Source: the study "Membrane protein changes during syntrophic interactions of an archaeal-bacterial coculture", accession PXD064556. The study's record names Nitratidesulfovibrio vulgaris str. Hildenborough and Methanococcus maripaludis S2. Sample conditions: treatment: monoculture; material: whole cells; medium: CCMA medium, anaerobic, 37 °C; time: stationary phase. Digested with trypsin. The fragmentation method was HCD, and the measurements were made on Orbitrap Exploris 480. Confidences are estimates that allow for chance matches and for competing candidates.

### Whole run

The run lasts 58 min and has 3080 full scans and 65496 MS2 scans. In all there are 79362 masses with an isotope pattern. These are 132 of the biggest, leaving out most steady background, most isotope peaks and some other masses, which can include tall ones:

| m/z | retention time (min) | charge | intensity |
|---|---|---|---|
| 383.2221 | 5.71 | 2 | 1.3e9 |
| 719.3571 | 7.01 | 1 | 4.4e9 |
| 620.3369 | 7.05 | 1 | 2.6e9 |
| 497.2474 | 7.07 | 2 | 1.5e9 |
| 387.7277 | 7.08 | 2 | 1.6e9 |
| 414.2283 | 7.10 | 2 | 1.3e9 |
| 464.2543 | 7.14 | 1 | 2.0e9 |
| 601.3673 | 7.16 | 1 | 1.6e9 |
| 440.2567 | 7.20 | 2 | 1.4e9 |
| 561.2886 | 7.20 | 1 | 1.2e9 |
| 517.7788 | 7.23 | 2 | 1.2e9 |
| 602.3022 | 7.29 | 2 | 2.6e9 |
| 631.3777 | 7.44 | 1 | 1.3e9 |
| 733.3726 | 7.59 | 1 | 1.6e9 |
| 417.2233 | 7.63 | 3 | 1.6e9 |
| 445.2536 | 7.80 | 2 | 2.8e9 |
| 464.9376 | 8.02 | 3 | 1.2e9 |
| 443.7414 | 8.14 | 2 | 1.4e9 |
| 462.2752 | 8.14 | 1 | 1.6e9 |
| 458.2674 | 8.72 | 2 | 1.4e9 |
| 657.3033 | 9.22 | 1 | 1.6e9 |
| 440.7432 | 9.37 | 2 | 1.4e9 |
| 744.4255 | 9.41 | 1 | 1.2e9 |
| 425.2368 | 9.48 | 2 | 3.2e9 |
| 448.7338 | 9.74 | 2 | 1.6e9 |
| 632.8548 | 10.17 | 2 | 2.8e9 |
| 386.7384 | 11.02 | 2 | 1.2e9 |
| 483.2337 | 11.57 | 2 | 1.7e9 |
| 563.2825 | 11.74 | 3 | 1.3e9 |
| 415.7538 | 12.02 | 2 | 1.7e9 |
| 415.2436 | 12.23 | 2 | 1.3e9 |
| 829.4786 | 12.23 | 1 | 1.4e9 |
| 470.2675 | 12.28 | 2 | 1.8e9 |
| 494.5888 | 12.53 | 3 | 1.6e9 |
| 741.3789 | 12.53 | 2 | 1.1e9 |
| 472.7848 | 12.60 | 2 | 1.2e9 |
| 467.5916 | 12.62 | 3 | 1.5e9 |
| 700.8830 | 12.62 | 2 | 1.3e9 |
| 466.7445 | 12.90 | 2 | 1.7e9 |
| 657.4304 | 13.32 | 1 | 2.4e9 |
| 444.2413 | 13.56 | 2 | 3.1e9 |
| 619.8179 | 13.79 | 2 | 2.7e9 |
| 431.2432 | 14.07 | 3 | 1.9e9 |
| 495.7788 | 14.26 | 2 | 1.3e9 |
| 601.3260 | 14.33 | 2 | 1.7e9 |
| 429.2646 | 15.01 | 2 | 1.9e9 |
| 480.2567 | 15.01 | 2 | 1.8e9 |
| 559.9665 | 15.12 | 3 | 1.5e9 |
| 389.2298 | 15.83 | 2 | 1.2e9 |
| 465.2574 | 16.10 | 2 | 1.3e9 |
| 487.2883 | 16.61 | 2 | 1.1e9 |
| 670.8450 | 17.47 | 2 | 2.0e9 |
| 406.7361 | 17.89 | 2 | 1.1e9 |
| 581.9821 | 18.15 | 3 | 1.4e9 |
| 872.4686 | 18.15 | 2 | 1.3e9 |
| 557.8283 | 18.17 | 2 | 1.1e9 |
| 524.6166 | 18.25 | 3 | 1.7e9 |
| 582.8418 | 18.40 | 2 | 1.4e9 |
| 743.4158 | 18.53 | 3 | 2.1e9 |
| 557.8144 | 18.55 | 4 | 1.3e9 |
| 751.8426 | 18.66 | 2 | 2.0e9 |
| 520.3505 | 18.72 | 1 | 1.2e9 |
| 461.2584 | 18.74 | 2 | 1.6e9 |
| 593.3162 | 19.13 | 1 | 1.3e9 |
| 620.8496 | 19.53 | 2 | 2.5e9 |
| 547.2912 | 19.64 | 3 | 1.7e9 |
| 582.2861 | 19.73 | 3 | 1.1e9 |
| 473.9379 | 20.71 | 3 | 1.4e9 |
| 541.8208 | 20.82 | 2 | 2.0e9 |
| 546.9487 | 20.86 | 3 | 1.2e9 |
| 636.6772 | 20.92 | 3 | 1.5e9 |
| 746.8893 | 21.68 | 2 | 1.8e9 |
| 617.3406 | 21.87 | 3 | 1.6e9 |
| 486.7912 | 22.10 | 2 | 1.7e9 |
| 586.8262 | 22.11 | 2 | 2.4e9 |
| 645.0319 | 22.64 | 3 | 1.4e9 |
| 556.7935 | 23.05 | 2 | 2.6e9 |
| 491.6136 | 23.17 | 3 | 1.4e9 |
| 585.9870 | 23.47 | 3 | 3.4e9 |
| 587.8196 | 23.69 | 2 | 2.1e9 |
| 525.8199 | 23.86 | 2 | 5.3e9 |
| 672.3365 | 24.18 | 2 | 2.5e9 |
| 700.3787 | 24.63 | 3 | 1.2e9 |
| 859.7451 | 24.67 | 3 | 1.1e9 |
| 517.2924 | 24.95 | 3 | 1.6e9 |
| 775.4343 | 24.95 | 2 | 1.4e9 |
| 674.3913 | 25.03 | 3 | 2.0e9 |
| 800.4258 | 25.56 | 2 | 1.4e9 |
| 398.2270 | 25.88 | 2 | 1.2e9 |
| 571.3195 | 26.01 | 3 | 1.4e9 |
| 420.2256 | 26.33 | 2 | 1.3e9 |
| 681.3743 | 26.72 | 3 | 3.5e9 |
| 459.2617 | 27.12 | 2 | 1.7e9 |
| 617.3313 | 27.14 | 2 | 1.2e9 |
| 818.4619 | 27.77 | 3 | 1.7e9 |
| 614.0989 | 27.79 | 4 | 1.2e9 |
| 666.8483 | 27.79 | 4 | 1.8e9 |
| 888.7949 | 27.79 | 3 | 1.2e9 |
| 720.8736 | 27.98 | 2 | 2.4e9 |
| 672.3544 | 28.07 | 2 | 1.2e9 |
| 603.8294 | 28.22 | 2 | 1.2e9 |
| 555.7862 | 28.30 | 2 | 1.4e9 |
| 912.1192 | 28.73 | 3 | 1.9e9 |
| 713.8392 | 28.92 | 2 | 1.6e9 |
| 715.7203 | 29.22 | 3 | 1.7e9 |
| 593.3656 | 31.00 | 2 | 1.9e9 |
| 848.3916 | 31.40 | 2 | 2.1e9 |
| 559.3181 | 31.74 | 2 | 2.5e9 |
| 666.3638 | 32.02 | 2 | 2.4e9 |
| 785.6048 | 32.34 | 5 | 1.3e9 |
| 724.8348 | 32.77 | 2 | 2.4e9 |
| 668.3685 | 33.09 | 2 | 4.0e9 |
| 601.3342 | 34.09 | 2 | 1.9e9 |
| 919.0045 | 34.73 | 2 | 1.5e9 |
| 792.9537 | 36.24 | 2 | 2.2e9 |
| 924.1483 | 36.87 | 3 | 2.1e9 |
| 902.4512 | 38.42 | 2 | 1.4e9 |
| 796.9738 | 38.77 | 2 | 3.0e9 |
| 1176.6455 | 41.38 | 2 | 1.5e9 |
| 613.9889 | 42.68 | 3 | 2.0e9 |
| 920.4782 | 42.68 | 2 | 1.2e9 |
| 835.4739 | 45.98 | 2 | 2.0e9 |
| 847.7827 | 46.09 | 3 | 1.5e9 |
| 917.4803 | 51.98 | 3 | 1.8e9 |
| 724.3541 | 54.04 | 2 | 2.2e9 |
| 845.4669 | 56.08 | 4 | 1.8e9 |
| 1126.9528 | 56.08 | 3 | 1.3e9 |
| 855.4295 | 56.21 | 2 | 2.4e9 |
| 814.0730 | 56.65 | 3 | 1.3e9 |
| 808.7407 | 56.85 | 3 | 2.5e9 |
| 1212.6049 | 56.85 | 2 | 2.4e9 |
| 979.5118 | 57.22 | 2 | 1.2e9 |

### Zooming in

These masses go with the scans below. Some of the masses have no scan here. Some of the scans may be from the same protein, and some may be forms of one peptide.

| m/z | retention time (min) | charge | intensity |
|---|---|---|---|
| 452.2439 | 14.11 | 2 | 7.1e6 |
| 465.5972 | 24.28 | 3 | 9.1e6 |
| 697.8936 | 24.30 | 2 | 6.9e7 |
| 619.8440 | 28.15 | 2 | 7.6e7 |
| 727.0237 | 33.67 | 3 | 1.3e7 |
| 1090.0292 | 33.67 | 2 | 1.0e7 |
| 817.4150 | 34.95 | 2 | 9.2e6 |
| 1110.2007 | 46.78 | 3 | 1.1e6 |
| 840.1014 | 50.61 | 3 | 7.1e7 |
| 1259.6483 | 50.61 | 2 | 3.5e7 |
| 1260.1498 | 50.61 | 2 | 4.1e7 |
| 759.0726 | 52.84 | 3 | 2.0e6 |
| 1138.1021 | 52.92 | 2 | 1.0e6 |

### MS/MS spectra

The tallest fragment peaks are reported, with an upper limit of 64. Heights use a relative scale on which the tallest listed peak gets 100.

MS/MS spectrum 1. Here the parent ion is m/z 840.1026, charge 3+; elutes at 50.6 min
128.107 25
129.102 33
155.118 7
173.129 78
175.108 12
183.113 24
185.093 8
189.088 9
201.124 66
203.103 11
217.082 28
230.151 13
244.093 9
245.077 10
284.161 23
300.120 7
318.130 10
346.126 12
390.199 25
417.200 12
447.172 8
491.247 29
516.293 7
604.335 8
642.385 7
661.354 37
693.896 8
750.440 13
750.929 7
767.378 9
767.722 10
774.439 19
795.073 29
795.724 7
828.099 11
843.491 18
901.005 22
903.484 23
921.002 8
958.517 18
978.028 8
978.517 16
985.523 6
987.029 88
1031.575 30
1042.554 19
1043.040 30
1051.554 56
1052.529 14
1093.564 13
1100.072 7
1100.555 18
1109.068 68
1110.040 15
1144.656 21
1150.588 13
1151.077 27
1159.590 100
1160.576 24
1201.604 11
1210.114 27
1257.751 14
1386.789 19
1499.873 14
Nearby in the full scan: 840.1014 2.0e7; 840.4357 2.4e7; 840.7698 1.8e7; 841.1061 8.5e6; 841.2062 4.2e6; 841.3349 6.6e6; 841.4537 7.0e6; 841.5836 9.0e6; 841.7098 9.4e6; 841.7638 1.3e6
Putative peptide: VTTDEGDDSVIELLKELGLTKEN
Match confidence: 99%
Lower-ranked matches: none
From: DNA-directed RNA polymerase (rpoB2, Q6LXJ0)
Fragment annotation:
390.20  y3
491.25  y4
604.34  y5
661.35  y6
774.44  y7
903.48  y8
1031.58  y9
516.29  y9²⁺
1144.66  y10
1257.75  y11
1386.79  y12
693.90  y12²⁺
1499.87  y13
750.44  y13²⁺
843.49  y15²⁺
901.01  y16²⁺
958.52  y17²⁺
987.03  y18²⁺
1051.55  y19²⁺
1109.07  y20²⁺
1159.59  y21²⁺
1210.11  y22²⁺
201.12  b2
417.20  b4
244.09  y2-H2O
245.08  y2-NH3
978.03  y18-H2O²⁺
978.52  y18-NH3²⁺
1042.55  y19-H2O²⁺
1043.04  y19-NH3²⁺
1100.56  y20-NH3²⁺
1150.59  y21-H2O²⁺
1151.08  y21-NH3²⁺
1201.60  y22-NH3²⁺
183.11  b2-H2O
284.16  b3-H2O
173.13  a2
175.11  internal TT-CO
185.09  internal TT-H2O
189.09  internal TD-CO
203.10  internal TT
217.08  internal TD
230.15  internal TK
300.12  internal TTD-H2O
318.13  internal TTD
346.13  internal TDE
447.17  internal TTDE

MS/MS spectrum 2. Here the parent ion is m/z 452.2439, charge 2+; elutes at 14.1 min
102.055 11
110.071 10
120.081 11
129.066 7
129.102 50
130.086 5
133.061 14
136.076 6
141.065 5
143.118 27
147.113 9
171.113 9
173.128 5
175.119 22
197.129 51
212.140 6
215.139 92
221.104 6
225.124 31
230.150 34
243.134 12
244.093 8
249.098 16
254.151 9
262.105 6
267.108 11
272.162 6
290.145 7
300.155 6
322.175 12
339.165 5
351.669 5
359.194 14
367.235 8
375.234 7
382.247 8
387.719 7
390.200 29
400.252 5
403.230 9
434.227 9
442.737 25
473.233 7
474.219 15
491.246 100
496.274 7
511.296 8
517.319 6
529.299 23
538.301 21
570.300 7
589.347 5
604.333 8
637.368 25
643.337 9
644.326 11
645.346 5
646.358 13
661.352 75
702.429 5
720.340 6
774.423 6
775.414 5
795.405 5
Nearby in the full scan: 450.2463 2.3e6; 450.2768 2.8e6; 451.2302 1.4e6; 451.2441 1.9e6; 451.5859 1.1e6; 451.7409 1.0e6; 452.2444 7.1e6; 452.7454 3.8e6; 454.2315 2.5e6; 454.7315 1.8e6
Against scan 1, the neutral mass is about 1614.81 Da lighter. Shared peaks include that scan's y3, y4, y5, y6 and y7.
Putative peptide: ELGLTKEN
Match confidence: 99%
Lower-ranked matches: none
From: DNA-directed RNA polymerase (rpoB2, Q6LXJ0)
Fragment annotation:
133.06  y1
262.11  y2
390.20  y3
491.25  y4
604.33  y5
661.35  y6
774.42  y7
387.72  y7²⁺
243.13  b2
300.16  b3
244.09  y2-H2O
473.23  y4-H2O
474.22  y4-NH3
643.34  y6-H2O
644.33  y6-NH3
322.18  y6-H2O²⁺
225.12  b2-H2O
496.27  b5-H2O
102.06  a1
215.14  a2
272.16  a3
143.12  internal LG-CO
171.11  internal LG
212.14  internal TK-H2O
230.15  internal TK
359.19  internal TKE

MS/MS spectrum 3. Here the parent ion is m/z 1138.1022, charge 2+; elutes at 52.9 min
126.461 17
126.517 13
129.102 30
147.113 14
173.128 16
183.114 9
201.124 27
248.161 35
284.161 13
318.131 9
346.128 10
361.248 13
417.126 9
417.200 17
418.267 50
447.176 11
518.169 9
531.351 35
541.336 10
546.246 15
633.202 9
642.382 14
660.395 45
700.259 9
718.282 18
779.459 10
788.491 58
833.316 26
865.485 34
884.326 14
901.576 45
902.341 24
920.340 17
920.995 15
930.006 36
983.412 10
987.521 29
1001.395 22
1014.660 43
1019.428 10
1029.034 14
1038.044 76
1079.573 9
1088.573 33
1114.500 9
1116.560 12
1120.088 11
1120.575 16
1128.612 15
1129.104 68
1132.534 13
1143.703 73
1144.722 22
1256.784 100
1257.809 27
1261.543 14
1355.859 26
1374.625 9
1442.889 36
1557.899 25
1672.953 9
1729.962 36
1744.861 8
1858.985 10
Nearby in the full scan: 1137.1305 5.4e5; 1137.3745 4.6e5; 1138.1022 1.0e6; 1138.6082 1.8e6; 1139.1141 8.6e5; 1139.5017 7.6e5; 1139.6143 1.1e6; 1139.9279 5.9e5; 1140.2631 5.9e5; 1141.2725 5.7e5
Against scan 1, the neutral mass is about 243.10 Da lighter. Recurring here: that scan's b2 and b4. Moved by the same mass: scan 1's y5 to 361.25 (y3 here), y6 to 418.27 (y4 here), y7 to 531.35 (y5 here), y8 to 660.40 (y6 here), y9 to 788.49 (y7 here).
Putative peptide: VTTDEGDDSVIELLKELGLTK
Match confidence: 99%
Lower-ranked matches: none
From: DNA-directed RNA polymerase (rpoB2, Q6LXJ0)
Fragment annotation:
147.11  y1
248.16  y2
361.25  y3
418.27  y4
531.35  y5
660.40  y6
788.49  y7
901.58  y8
1014.66  y9
1143.70  y10
1256.78  y11
1355.86  y12
1442.89  y13
1557.90  y14
779.46  y14²⁺
1672.95  y15
1729.96  y16
865.49  y16²⁺
1858.99  y17
930.01  y17²⁺
987.52  y18²⁺
1038.04  y19²⁺
1088.57  y20²⁺
201.12  b2
417.20  b4
546.25  b5
718.28  b7
833.32  b8
920.34  b9
1019.43  b10
1261.54  b12
1374.63  b13
1744.86  b16
129.10  y1-H2O
642.38  y6-H2O
921.00  y17-H2O²⁺
1029.03  y19-H2O²⁺
1079.57  y20-H2O²⁺
183.11  b2-H2O
284.16  b3-H2O
902.34  b9-H2O
1001.40  b10-H2O
1114.50  b11-H2O
173.13  a2
1129.10  prec-H2O²⁺
318.13  internal TTD
346.13  internal TDE
417.13  internal DEGD
447.18  internal TTDE

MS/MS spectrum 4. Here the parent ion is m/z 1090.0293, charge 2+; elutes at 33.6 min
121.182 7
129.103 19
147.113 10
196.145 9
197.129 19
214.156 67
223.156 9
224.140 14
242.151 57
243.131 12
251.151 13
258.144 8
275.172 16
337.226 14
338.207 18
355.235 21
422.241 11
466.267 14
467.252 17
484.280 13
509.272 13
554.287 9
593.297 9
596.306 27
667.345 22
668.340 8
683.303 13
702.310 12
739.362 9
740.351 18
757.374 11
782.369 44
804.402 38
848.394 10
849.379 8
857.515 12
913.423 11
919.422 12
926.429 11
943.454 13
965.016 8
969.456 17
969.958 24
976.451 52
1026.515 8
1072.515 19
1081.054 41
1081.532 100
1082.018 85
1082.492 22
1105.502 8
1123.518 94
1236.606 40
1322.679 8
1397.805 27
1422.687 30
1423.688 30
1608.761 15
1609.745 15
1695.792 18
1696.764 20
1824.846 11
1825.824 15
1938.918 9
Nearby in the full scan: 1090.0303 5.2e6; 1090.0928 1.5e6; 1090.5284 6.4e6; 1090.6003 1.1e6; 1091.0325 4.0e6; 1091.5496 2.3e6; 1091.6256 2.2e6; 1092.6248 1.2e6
Putative peptide: QIIESGEWIFGDHASSFQK
Match confidence: 99%
Lower-ranked matches: none
From: H(2)/formate:CoB-CoM heterodisulfide,ferredoxin reductase subunit C1 (hdrC1, Q6LY39)
Fragment annotation:
147.11  y1
275.17  y2
422.24  y3
509.27  y4
596.31  y5
667.35  y6
804.40  y7
919.42  y8
976.45  y9
1123.52  y10
1236.61  y11
1422.69  y12
1608.76  y14
1695.79  y15
848.39  y15²⁺
969.46  y17²⁺
242.15  b2
355.24  b3
484.28  b4
757.37  b7
943.45  b8
129.10  y1-H2O
258.14  y2-NH3
1105.50  y10-H2O
224.14  b2-H2O
337.23  b3-H2O
338.21  b3-NH3
466.27  b4-H2O
467.25  b4-NH3
554.29  b5-NH3
739.36  b7-H2O
740.35  b7-NH3
926.43  b8-NH3
214.16  a2
969.96  y17²⁺ isotope
1423.69  y12 isotope
Probably mixed in: HIESSEVPKSLDGLVEAIGAK, 2+, precursor 1090.10. Ions: b2 251.15, b6 683.30, b7 782.37, y9 857.52, y14 1397.81

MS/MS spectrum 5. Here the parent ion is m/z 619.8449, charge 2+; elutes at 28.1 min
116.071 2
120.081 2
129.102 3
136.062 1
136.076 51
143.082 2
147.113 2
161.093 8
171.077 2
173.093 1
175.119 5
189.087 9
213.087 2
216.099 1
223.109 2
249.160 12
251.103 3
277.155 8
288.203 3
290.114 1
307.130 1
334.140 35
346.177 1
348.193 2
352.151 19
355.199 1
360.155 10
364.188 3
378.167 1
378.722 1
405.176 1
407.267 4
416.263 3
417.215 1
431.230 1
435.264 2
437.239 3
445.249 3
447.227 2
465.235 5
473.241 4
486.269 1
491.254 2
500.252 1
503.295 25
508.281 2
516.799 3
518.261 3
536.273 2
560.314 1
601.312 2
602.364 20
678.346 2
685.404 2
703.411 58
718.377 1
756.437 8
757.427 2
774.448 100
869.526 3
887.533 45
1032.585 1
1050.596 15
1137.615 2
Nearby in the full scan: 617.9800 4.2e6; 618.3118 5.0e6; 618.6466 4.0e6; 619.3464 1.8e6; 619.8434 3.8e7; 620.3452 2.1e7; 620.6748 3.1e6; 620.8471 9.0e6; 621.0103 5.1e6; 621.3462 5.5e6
Putative peptide: TSYLATVSQLR
Match confidence: 99%
Lower-ranked matches: none
From: DNA-directed RNA polymerase (rpoB2, Q6LXJ0)
Fragment annotation:
175.12  y1
288.20  y2
416.26  y3
503.30  y4
602.36  y5
703.41  y6
774.45  y7
887.53  y8
1050.60  y9
189.09  b2
352.15  b3
465.24  b4
536.27  b5
486.27  y4-NH3
685.40  y6-H2O
756.44  y7-H2O
757.43  y7-NH3
378.72  y7-H2O²⁺
869.53  y8-H2O
435.26  y8-H2O²⁺
1032.59  y9-H2O
516.80  y9-H2O²⁺
560.31  y10-H2O²⁺
171.08  b2-H2O
334.14  b3-H2O
447.23  b4-H2O
518.26  b5-H2O
718.38  b7-H2O
161.09  a2
437.24  a4
508.28  a5
173.09  internal AT
216.10  internal SQ
223.11  internal SY-CO
249.16  internal YL-CO
251.10  internal SY
277.16  internal YL
346.18  internal SYL-H2O
348.19  internal YLA
364.19  internal SYL
136.08  immonium Y

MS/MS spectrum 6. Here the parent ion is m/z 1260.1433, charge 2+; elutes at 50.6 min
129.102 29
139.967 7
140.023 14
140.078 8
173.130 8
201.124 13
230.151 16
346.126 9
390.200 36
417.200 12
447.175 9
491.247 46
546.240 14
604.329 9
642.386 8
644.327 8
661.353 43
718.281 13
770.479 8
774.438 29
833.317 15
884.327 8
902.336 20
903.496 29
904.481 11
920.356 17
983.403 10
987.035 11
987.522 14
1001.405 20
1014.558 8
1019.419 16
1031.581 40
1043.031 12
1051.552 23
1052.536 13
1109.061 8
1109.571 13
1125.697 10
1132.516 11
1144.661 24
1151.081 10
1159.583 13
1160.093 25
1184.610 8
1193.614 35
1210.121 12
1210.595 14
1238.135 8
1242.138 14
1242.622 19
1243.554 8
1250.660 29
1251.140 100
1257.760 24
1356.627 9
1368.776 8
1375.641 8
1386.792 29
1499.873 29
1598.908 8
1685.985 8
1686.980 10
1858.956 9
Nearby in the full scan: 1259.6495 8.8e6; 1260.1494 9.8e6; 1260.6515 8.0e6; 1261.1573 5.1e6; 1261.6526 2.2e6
Putative peptide: VTTDEGDDSVIELLKELGLTKEN isolated at M+1
Match confidence: 99%
Lower-ranked matches: none
From: DNA-directed RNA polymerase (rpoB2, Q6LXJ0)
Fragment annotation:
390.20  y3
491.25  y4
604.33  y5
661.35  y6
774.44  y7
903.50  y8
1031.58  y9
1144.66  y10
1257.76  y11
1386.79  y12
1499.87  y13
1598.91  y14
1685.99  y15
987.04  y18²⁺
1051.55  y19²⁺
1109.06  y20²⁺
1159.58  y21²⁺
1210.12  y22²⁺
201.12  b2
417.20  b4
546.24  b5
718.28  b7
833.32  b8
920.36  b9
1019.42  b10
1132.52  b11
1193.61  b22²⁺
644.33  y6-NH3
1014.56  y9-NH3
1368.78  y12-H2O
1043.03  y19-NH3²⁺
1151.08  y21-NH3²⁺
902.34  b9-H2O
1001.41  b10-H2O
1243.55  b12-H2O
1356.63  b13-H2O
1184.61  b22-H2O²⁺
173.13  a2
1250.66  prec-H2O²⁺
1251.14  prec-NH3²⁺
230.15  internal TK
346.13  internal TDE
447.18  internal TTDE
1109.57  y20²⁺ isotope
1160.09  y21²⁺ isotope
1686.98  y15 isotope

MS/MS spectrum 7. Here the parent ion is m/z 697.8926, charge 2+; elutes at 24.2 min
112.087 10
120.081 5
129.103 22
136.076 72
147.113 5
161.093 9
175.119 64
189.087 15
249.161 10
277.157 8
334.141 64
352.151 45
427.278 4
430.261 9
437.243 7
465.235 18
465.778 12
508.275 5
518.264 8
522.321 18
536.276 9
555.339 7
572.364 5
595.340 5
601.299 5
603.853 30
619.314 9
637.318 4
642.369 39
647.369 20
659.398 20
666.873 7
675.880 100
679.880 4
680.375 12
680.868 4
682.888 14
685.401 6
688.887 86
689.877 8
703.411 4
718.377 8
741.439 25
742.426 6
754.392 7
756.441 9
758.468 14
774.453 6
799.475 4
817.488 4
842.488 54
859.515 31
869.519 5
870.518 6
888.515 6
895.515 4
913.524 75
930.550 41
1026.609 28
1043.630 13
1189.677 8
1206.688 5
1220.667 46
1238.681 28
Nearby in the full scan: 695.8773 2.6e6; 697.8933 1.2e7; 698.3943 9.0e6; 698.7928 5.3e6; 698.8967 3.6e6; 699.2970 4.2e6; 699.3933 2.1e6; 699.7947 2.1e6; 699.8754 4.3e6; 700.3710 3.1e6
Against scan 5, the neutral mass is about 156.10 Da heavier. The peaks in common include scan 5's b2, b3, b4, b5 and y1. Shifted by that mass: scan 5's y3 to 572.36 (y4 here), y4 to 659.40 (y5 here), y5 to 758.47 (y6 here), y6 to 859.52 (y7 here), y7 to 930.55 (y8 here).
Putative peptide: TSYLATVSQLRR
Match confidence: 99%
Lower-ranked matches: none
From: DNA-directed RNA polymerase (rpoB2, Q6LXJ0)
Fragment annotation:
175.12  y1
572.36  y4
659.40  y5
758.47  y6
859.52  y7
430.26  y7²⁺
930.55  y8
465.78  y8²⁺
1043.63  y9
522.32  y9²⁺
1206.69  y10
603.85  y10²⁺
647.37  y11²⁺
189.09  b2
352.15  b3
465.24  b4
536.28  b5
637.32  b6
1220.67  b11
427.28  y3-NH3
555.34  y4-NH3
642.37  y5-NH3
741.44  y6-NH3
842.49  y7-NH3
913.52  y8-NH3
1026.61  y9-NH3
1189.68  y10-NH3
595.34  y10-NH3²⁺
334.14  b3-H2O
518.26  b5-H2O
619.31  b6-H2O
718.38  b7-H2O
161.09  a2
437.24  a4
508.28  a5
688.89  prec-H2O²⁺
249.16  internal YL-CO
277.16  internal YL
112.09  immonium R-NH3
136.08  immonium Y

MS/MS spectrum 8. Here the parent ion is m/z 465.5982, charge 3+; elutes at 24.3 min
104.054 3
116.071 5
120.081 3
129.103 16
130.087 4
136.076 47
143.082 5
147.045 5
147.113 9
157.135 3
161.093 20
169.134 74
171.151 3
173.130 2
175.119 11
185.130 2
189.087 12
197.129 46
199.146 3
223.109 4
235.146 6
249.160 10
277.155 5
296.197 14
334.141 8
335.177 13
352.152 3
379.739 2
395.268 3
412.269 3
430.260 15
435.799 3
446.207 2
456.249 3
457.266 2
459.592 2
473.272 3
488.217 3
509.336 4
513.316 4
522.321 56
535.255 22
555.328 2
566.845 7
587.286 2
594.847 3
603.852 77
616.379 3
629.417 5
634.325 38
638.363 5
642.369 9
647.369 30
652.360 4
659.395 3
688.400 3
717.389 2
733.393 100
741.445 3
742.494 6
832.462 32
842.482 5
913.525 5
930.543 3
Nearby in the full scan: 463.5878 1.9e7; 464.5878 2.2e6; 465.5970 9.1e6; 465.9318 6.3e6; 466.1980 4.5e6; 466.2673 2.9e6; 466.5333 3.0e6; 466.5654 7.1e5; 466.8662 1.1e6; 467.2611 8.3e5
The same neutral mass as scan 7, in a different charge state and at about the same time. Shared peaks include scan 7's b3, y1, y5, y7²⁺, y8, y9²⁺, y10²⁺ and y11²⁺.
Putative peptide: TSYLATVSQLRR
Match confidence: 99%
Lower-ranked matches: none
From: DNA-directed RNA polymerase (rpoB2, Q6LXJ0)
Fragment annotation:
175.12  y1
659.40  y5
379.74  y6²⁺
430.26  y7²⁺
930.54  y8
522.32  y9²⁺
603.85  y10²⁺
647.37  y11²⁺
189.09  b2
352.15  b3
642.37  y5-NH3
741.45  y6-NH3
842.48  y7-NH3
913.53  y8-NH3
457.27  y8-NH3²⁺
513.32  y9-H2O²⁺
594.85  y10-H2O²⁺
638.36  y11-H2O²⁺
334.14  b3-H2O
161.09  a2
459.59  prec-H2O³⁺
157.14  internal LA-CO
185.13  internal LA
249.16  internal YL-CO
277.16  internal YL
136.08  immonium Y

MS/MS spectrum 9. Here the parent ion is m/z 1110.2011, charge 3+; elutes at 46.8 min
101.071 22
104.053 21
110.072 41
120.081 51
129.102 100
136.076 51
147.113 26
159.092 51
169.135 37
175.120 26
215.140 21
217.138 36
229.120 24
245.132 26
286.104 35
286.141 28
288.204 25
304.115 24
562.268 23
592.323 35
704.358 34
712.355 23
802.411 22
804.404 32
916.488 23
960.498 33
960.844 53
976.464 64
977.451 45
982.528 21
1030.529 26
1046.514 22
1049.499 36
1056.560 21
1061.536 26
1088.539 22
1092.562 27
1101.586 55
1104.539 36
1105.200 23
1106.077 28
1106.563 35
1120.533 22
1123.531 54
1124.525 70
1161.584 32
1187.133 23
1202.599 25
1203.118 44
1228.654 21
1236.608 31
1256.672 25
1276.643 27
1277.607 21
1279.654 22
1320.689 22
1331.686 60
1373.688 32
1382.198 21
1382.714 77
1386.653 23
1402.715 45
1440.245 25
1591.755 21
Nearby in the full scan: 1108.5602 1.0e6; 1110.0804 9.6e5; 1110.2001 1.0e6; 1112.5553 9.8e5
Putative peptide: SSEFNPDFPKQIIESGEWIFGDHASSFQK isolated at M+1
Match confidence: 90%
Lower-ranked matches: none
From: H(2)/formate:CoB-CoM heterodisulfide,ferredoxin reductase subunit C1 (hdrC1, Q6LY39)
Fragment annotation:
147.11  y1
804.40  y7
976.46  y9
1123.53  y10
562.27  y10²⁺
1236.61  y11
1202.60  y21²⁺
1382.20  y24²⁺
304.12  b3
1277.61  b11
129.10  y1-H2O
1591.76  y14-NH3
1373.69  y24-NH3²⁺
286.10  b3-H2O
101.07  immonium Q
110.07  immonium H
120.08  immonium F
159.09  immonium W
1124.53  y10 isotope

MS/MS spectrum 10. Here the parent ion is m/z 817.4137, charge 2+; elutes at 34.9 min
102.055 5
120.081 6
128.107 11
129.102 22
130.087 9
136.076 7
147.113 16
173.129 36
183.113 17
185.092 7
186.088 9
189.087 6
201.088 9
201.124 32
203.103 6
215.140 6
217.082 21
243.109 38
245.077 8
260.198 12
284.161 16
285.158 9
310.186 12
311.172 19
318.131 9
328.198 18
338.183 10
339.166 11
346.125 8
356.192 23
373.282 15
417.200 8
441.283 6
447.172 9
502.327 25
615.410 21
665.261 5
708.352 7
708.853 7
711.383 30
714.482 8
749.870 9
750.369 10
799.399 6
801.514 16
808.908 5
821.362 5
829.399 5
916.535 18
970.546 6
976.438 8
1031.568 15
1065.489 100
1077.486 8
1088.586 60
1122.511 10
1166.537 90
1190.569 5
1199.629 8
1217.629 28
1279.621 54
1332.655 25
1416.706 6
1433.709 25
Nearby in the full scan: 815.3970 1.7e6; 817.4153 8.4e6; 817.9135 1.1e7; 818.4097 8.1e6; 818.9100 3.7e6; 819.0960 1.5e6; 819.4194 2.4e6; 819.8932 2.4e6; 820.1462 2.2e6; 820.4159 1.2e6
Against scan 3, this peptide measures about 641.38 Da lighter. The peaks in common include that scan's b2, b4 and y1. Shifted by that mass: that scan's y8 to 260.20 (y2 here), y9 to 373.28 (y3 here), y10 to 502.33 (y4 here), y11 to 615.41 (y5 here), y12 to 714.48 (y6 here).
Putative peptide: VTTDEGDDSVIELLK
Match confidence: 99%
Lower-ranked matches: none
From: DNA-directed RNA polymerase (rpoB2, Q6LXJ0)
Fragment annotation:
147.11  y1
260.20  y2
373.28  y3
502.33  y4
615.41  y5
714.48  y6
801.51  y7
916.54  y8
1031.57  y9
1088.59  y10
1217.63  y11
1332.66  y12
1433.71  y13
201.12  b2
417.20  b4
129.10  y1-H2O
130.09  y1-NH3
1199.63  y11-H2O
708.35  y13-H2O²⁺
708.85  y13-NH3²⁺
183.11  b2-H2O
284.16  b3-H2O
173.13  a2
808.91  prec-NH3²⁺
318.13  internal TTD
346.13  internal TDE
447.17  internal TTDE
102.06  immonium E

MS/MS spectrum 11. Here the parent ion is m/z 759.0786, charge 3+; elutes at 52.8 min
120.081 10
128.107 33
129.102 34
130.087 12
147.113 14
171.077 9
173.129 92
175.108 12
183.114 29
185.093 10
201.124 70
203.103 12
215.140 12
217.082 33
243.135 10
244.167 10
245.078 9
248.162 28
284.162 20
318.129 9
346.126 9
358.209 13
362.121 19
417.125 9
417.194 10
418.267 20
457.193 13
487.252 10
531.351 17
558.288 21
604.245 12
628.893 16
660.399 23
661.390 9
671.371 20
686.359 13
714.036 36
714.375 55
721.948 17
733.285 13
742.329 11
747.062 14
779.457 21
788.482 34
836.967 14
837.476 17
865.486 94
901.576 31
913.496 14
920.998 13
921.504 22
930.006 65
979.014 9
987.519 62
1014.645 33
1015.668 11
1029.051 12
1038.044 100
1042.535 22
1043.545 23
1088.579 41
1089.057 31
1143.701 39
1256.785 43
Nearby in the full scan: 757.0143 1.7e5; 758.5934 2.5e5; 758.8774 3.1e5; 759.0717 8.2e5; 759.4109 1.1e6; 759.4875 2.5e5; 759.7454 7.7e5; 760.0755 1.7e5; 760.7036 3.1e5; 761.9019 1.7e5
The same neutral mass as scan 3, in a different charge state and at about the same time. The peaks in common include scan 3's y10, y11, y14²⁺, y16²⁺, y17²⁺, y18²⁺, y19²⁺ and y20²⁺.
Putative peptide: VTTDEGDDSVIELLKELGLTK
Match confidence: 90%
Lower-ranked matches: none
From: DNA-directed RNA polymerase (rpoB2, Q6LXJ0)
Fragment annotation:
147.11  y1
248.16  y2
418.27  y4
531.35  y5
660.40  y6
788.48  y7
901.58  y8
1143.70  y10
1256.79  y11
628.89  y11²⁺
721.95  y13²⁺
779.46  y14²⁺
836.97  y15²⁺
865.49  y16²⁺
930.01  y17²⁺
987.52  y18²⁺
1038.04  y19²⁺
1088.58  y20²⁺
201.12  b2
417.19  b4
129.10  y1-H2O
130.09  y1-NH3
921.00  y17-H2O²⁺
979.01  y18-NH3²⁺
183.11  b2-H2O
284.16  b3-H2O
173.13  a2
175.11  internal TT-CO
185.09  internal TT-H2O
203.10  internal TT
215.14  internal LT
217.08  internal TD
243.14  internal IE
245.08  internal DE
318.13  internal TTD
346.13  internal TDE
417.13  internal DEGD
921.50  y17-H2O²⁺ isotope

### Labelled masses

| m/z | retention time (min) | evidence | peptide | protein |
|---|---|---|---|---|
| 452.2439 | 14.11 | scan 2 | ELGLTKEN | rpoB2 |
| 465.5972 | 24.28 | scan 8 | TSYLATVSQLRR | rpoB2 |
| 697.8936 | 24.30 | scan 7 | TSYLATVSQLRR | rpoB2 |
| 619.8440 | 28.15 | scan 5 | TSYLATVSQLR | rpoB2 |
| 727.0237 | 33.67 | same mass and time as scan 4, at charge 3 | QIIESGEWIFGDHASSFQK | hdrC1 |
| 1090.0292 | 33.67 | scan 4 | QIIESGEWIFGDHASSFQK | hdrC1 |
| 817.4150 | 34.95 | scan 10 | VTTDEGDDSVIELLK | rpoB2 |
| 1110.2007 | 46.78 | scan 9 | SSEFNPDFPKQIIESGEWIFGDHASSFQK isolated at M+1 | hdrC1 |
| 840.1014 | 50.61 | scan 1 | VTTDEGDDSVIELLKELGLTKEN | rpoB2 |
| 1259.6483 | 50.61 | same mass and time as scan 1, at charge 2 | VTTDEGDDSVIELLKELGLTKEN | rpoB2 |
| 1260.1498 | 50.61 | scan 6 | VTTDEGDDSVIELLKELGLTKEN isolated at M+1 | rpoB2 |
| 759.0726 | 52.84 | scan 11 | VTTDEGDDSVIELLKELGLTK | rpoB2 |
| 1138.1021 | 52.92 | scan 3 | VTTDEGDDSVIELLKELGLTK | rpoB2 |

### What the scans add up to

- Scans 1, 2, 3, 5, 6, 7, 8, 10 and 11: 6 peptides of DNA-directed RNA polymerase (rpoB2, Q6LXJ0). These scans cover residues 418-429 and 477-499 of its 499 residues.
- Scans 4 and 9: 2 peptides of H(2)/formate:CoB-CoM heterodisulfide,ferredoxin reductase subunit C1 (hdrC1, Q6LY39). These scans cover residues 5-33 of its 192 residues.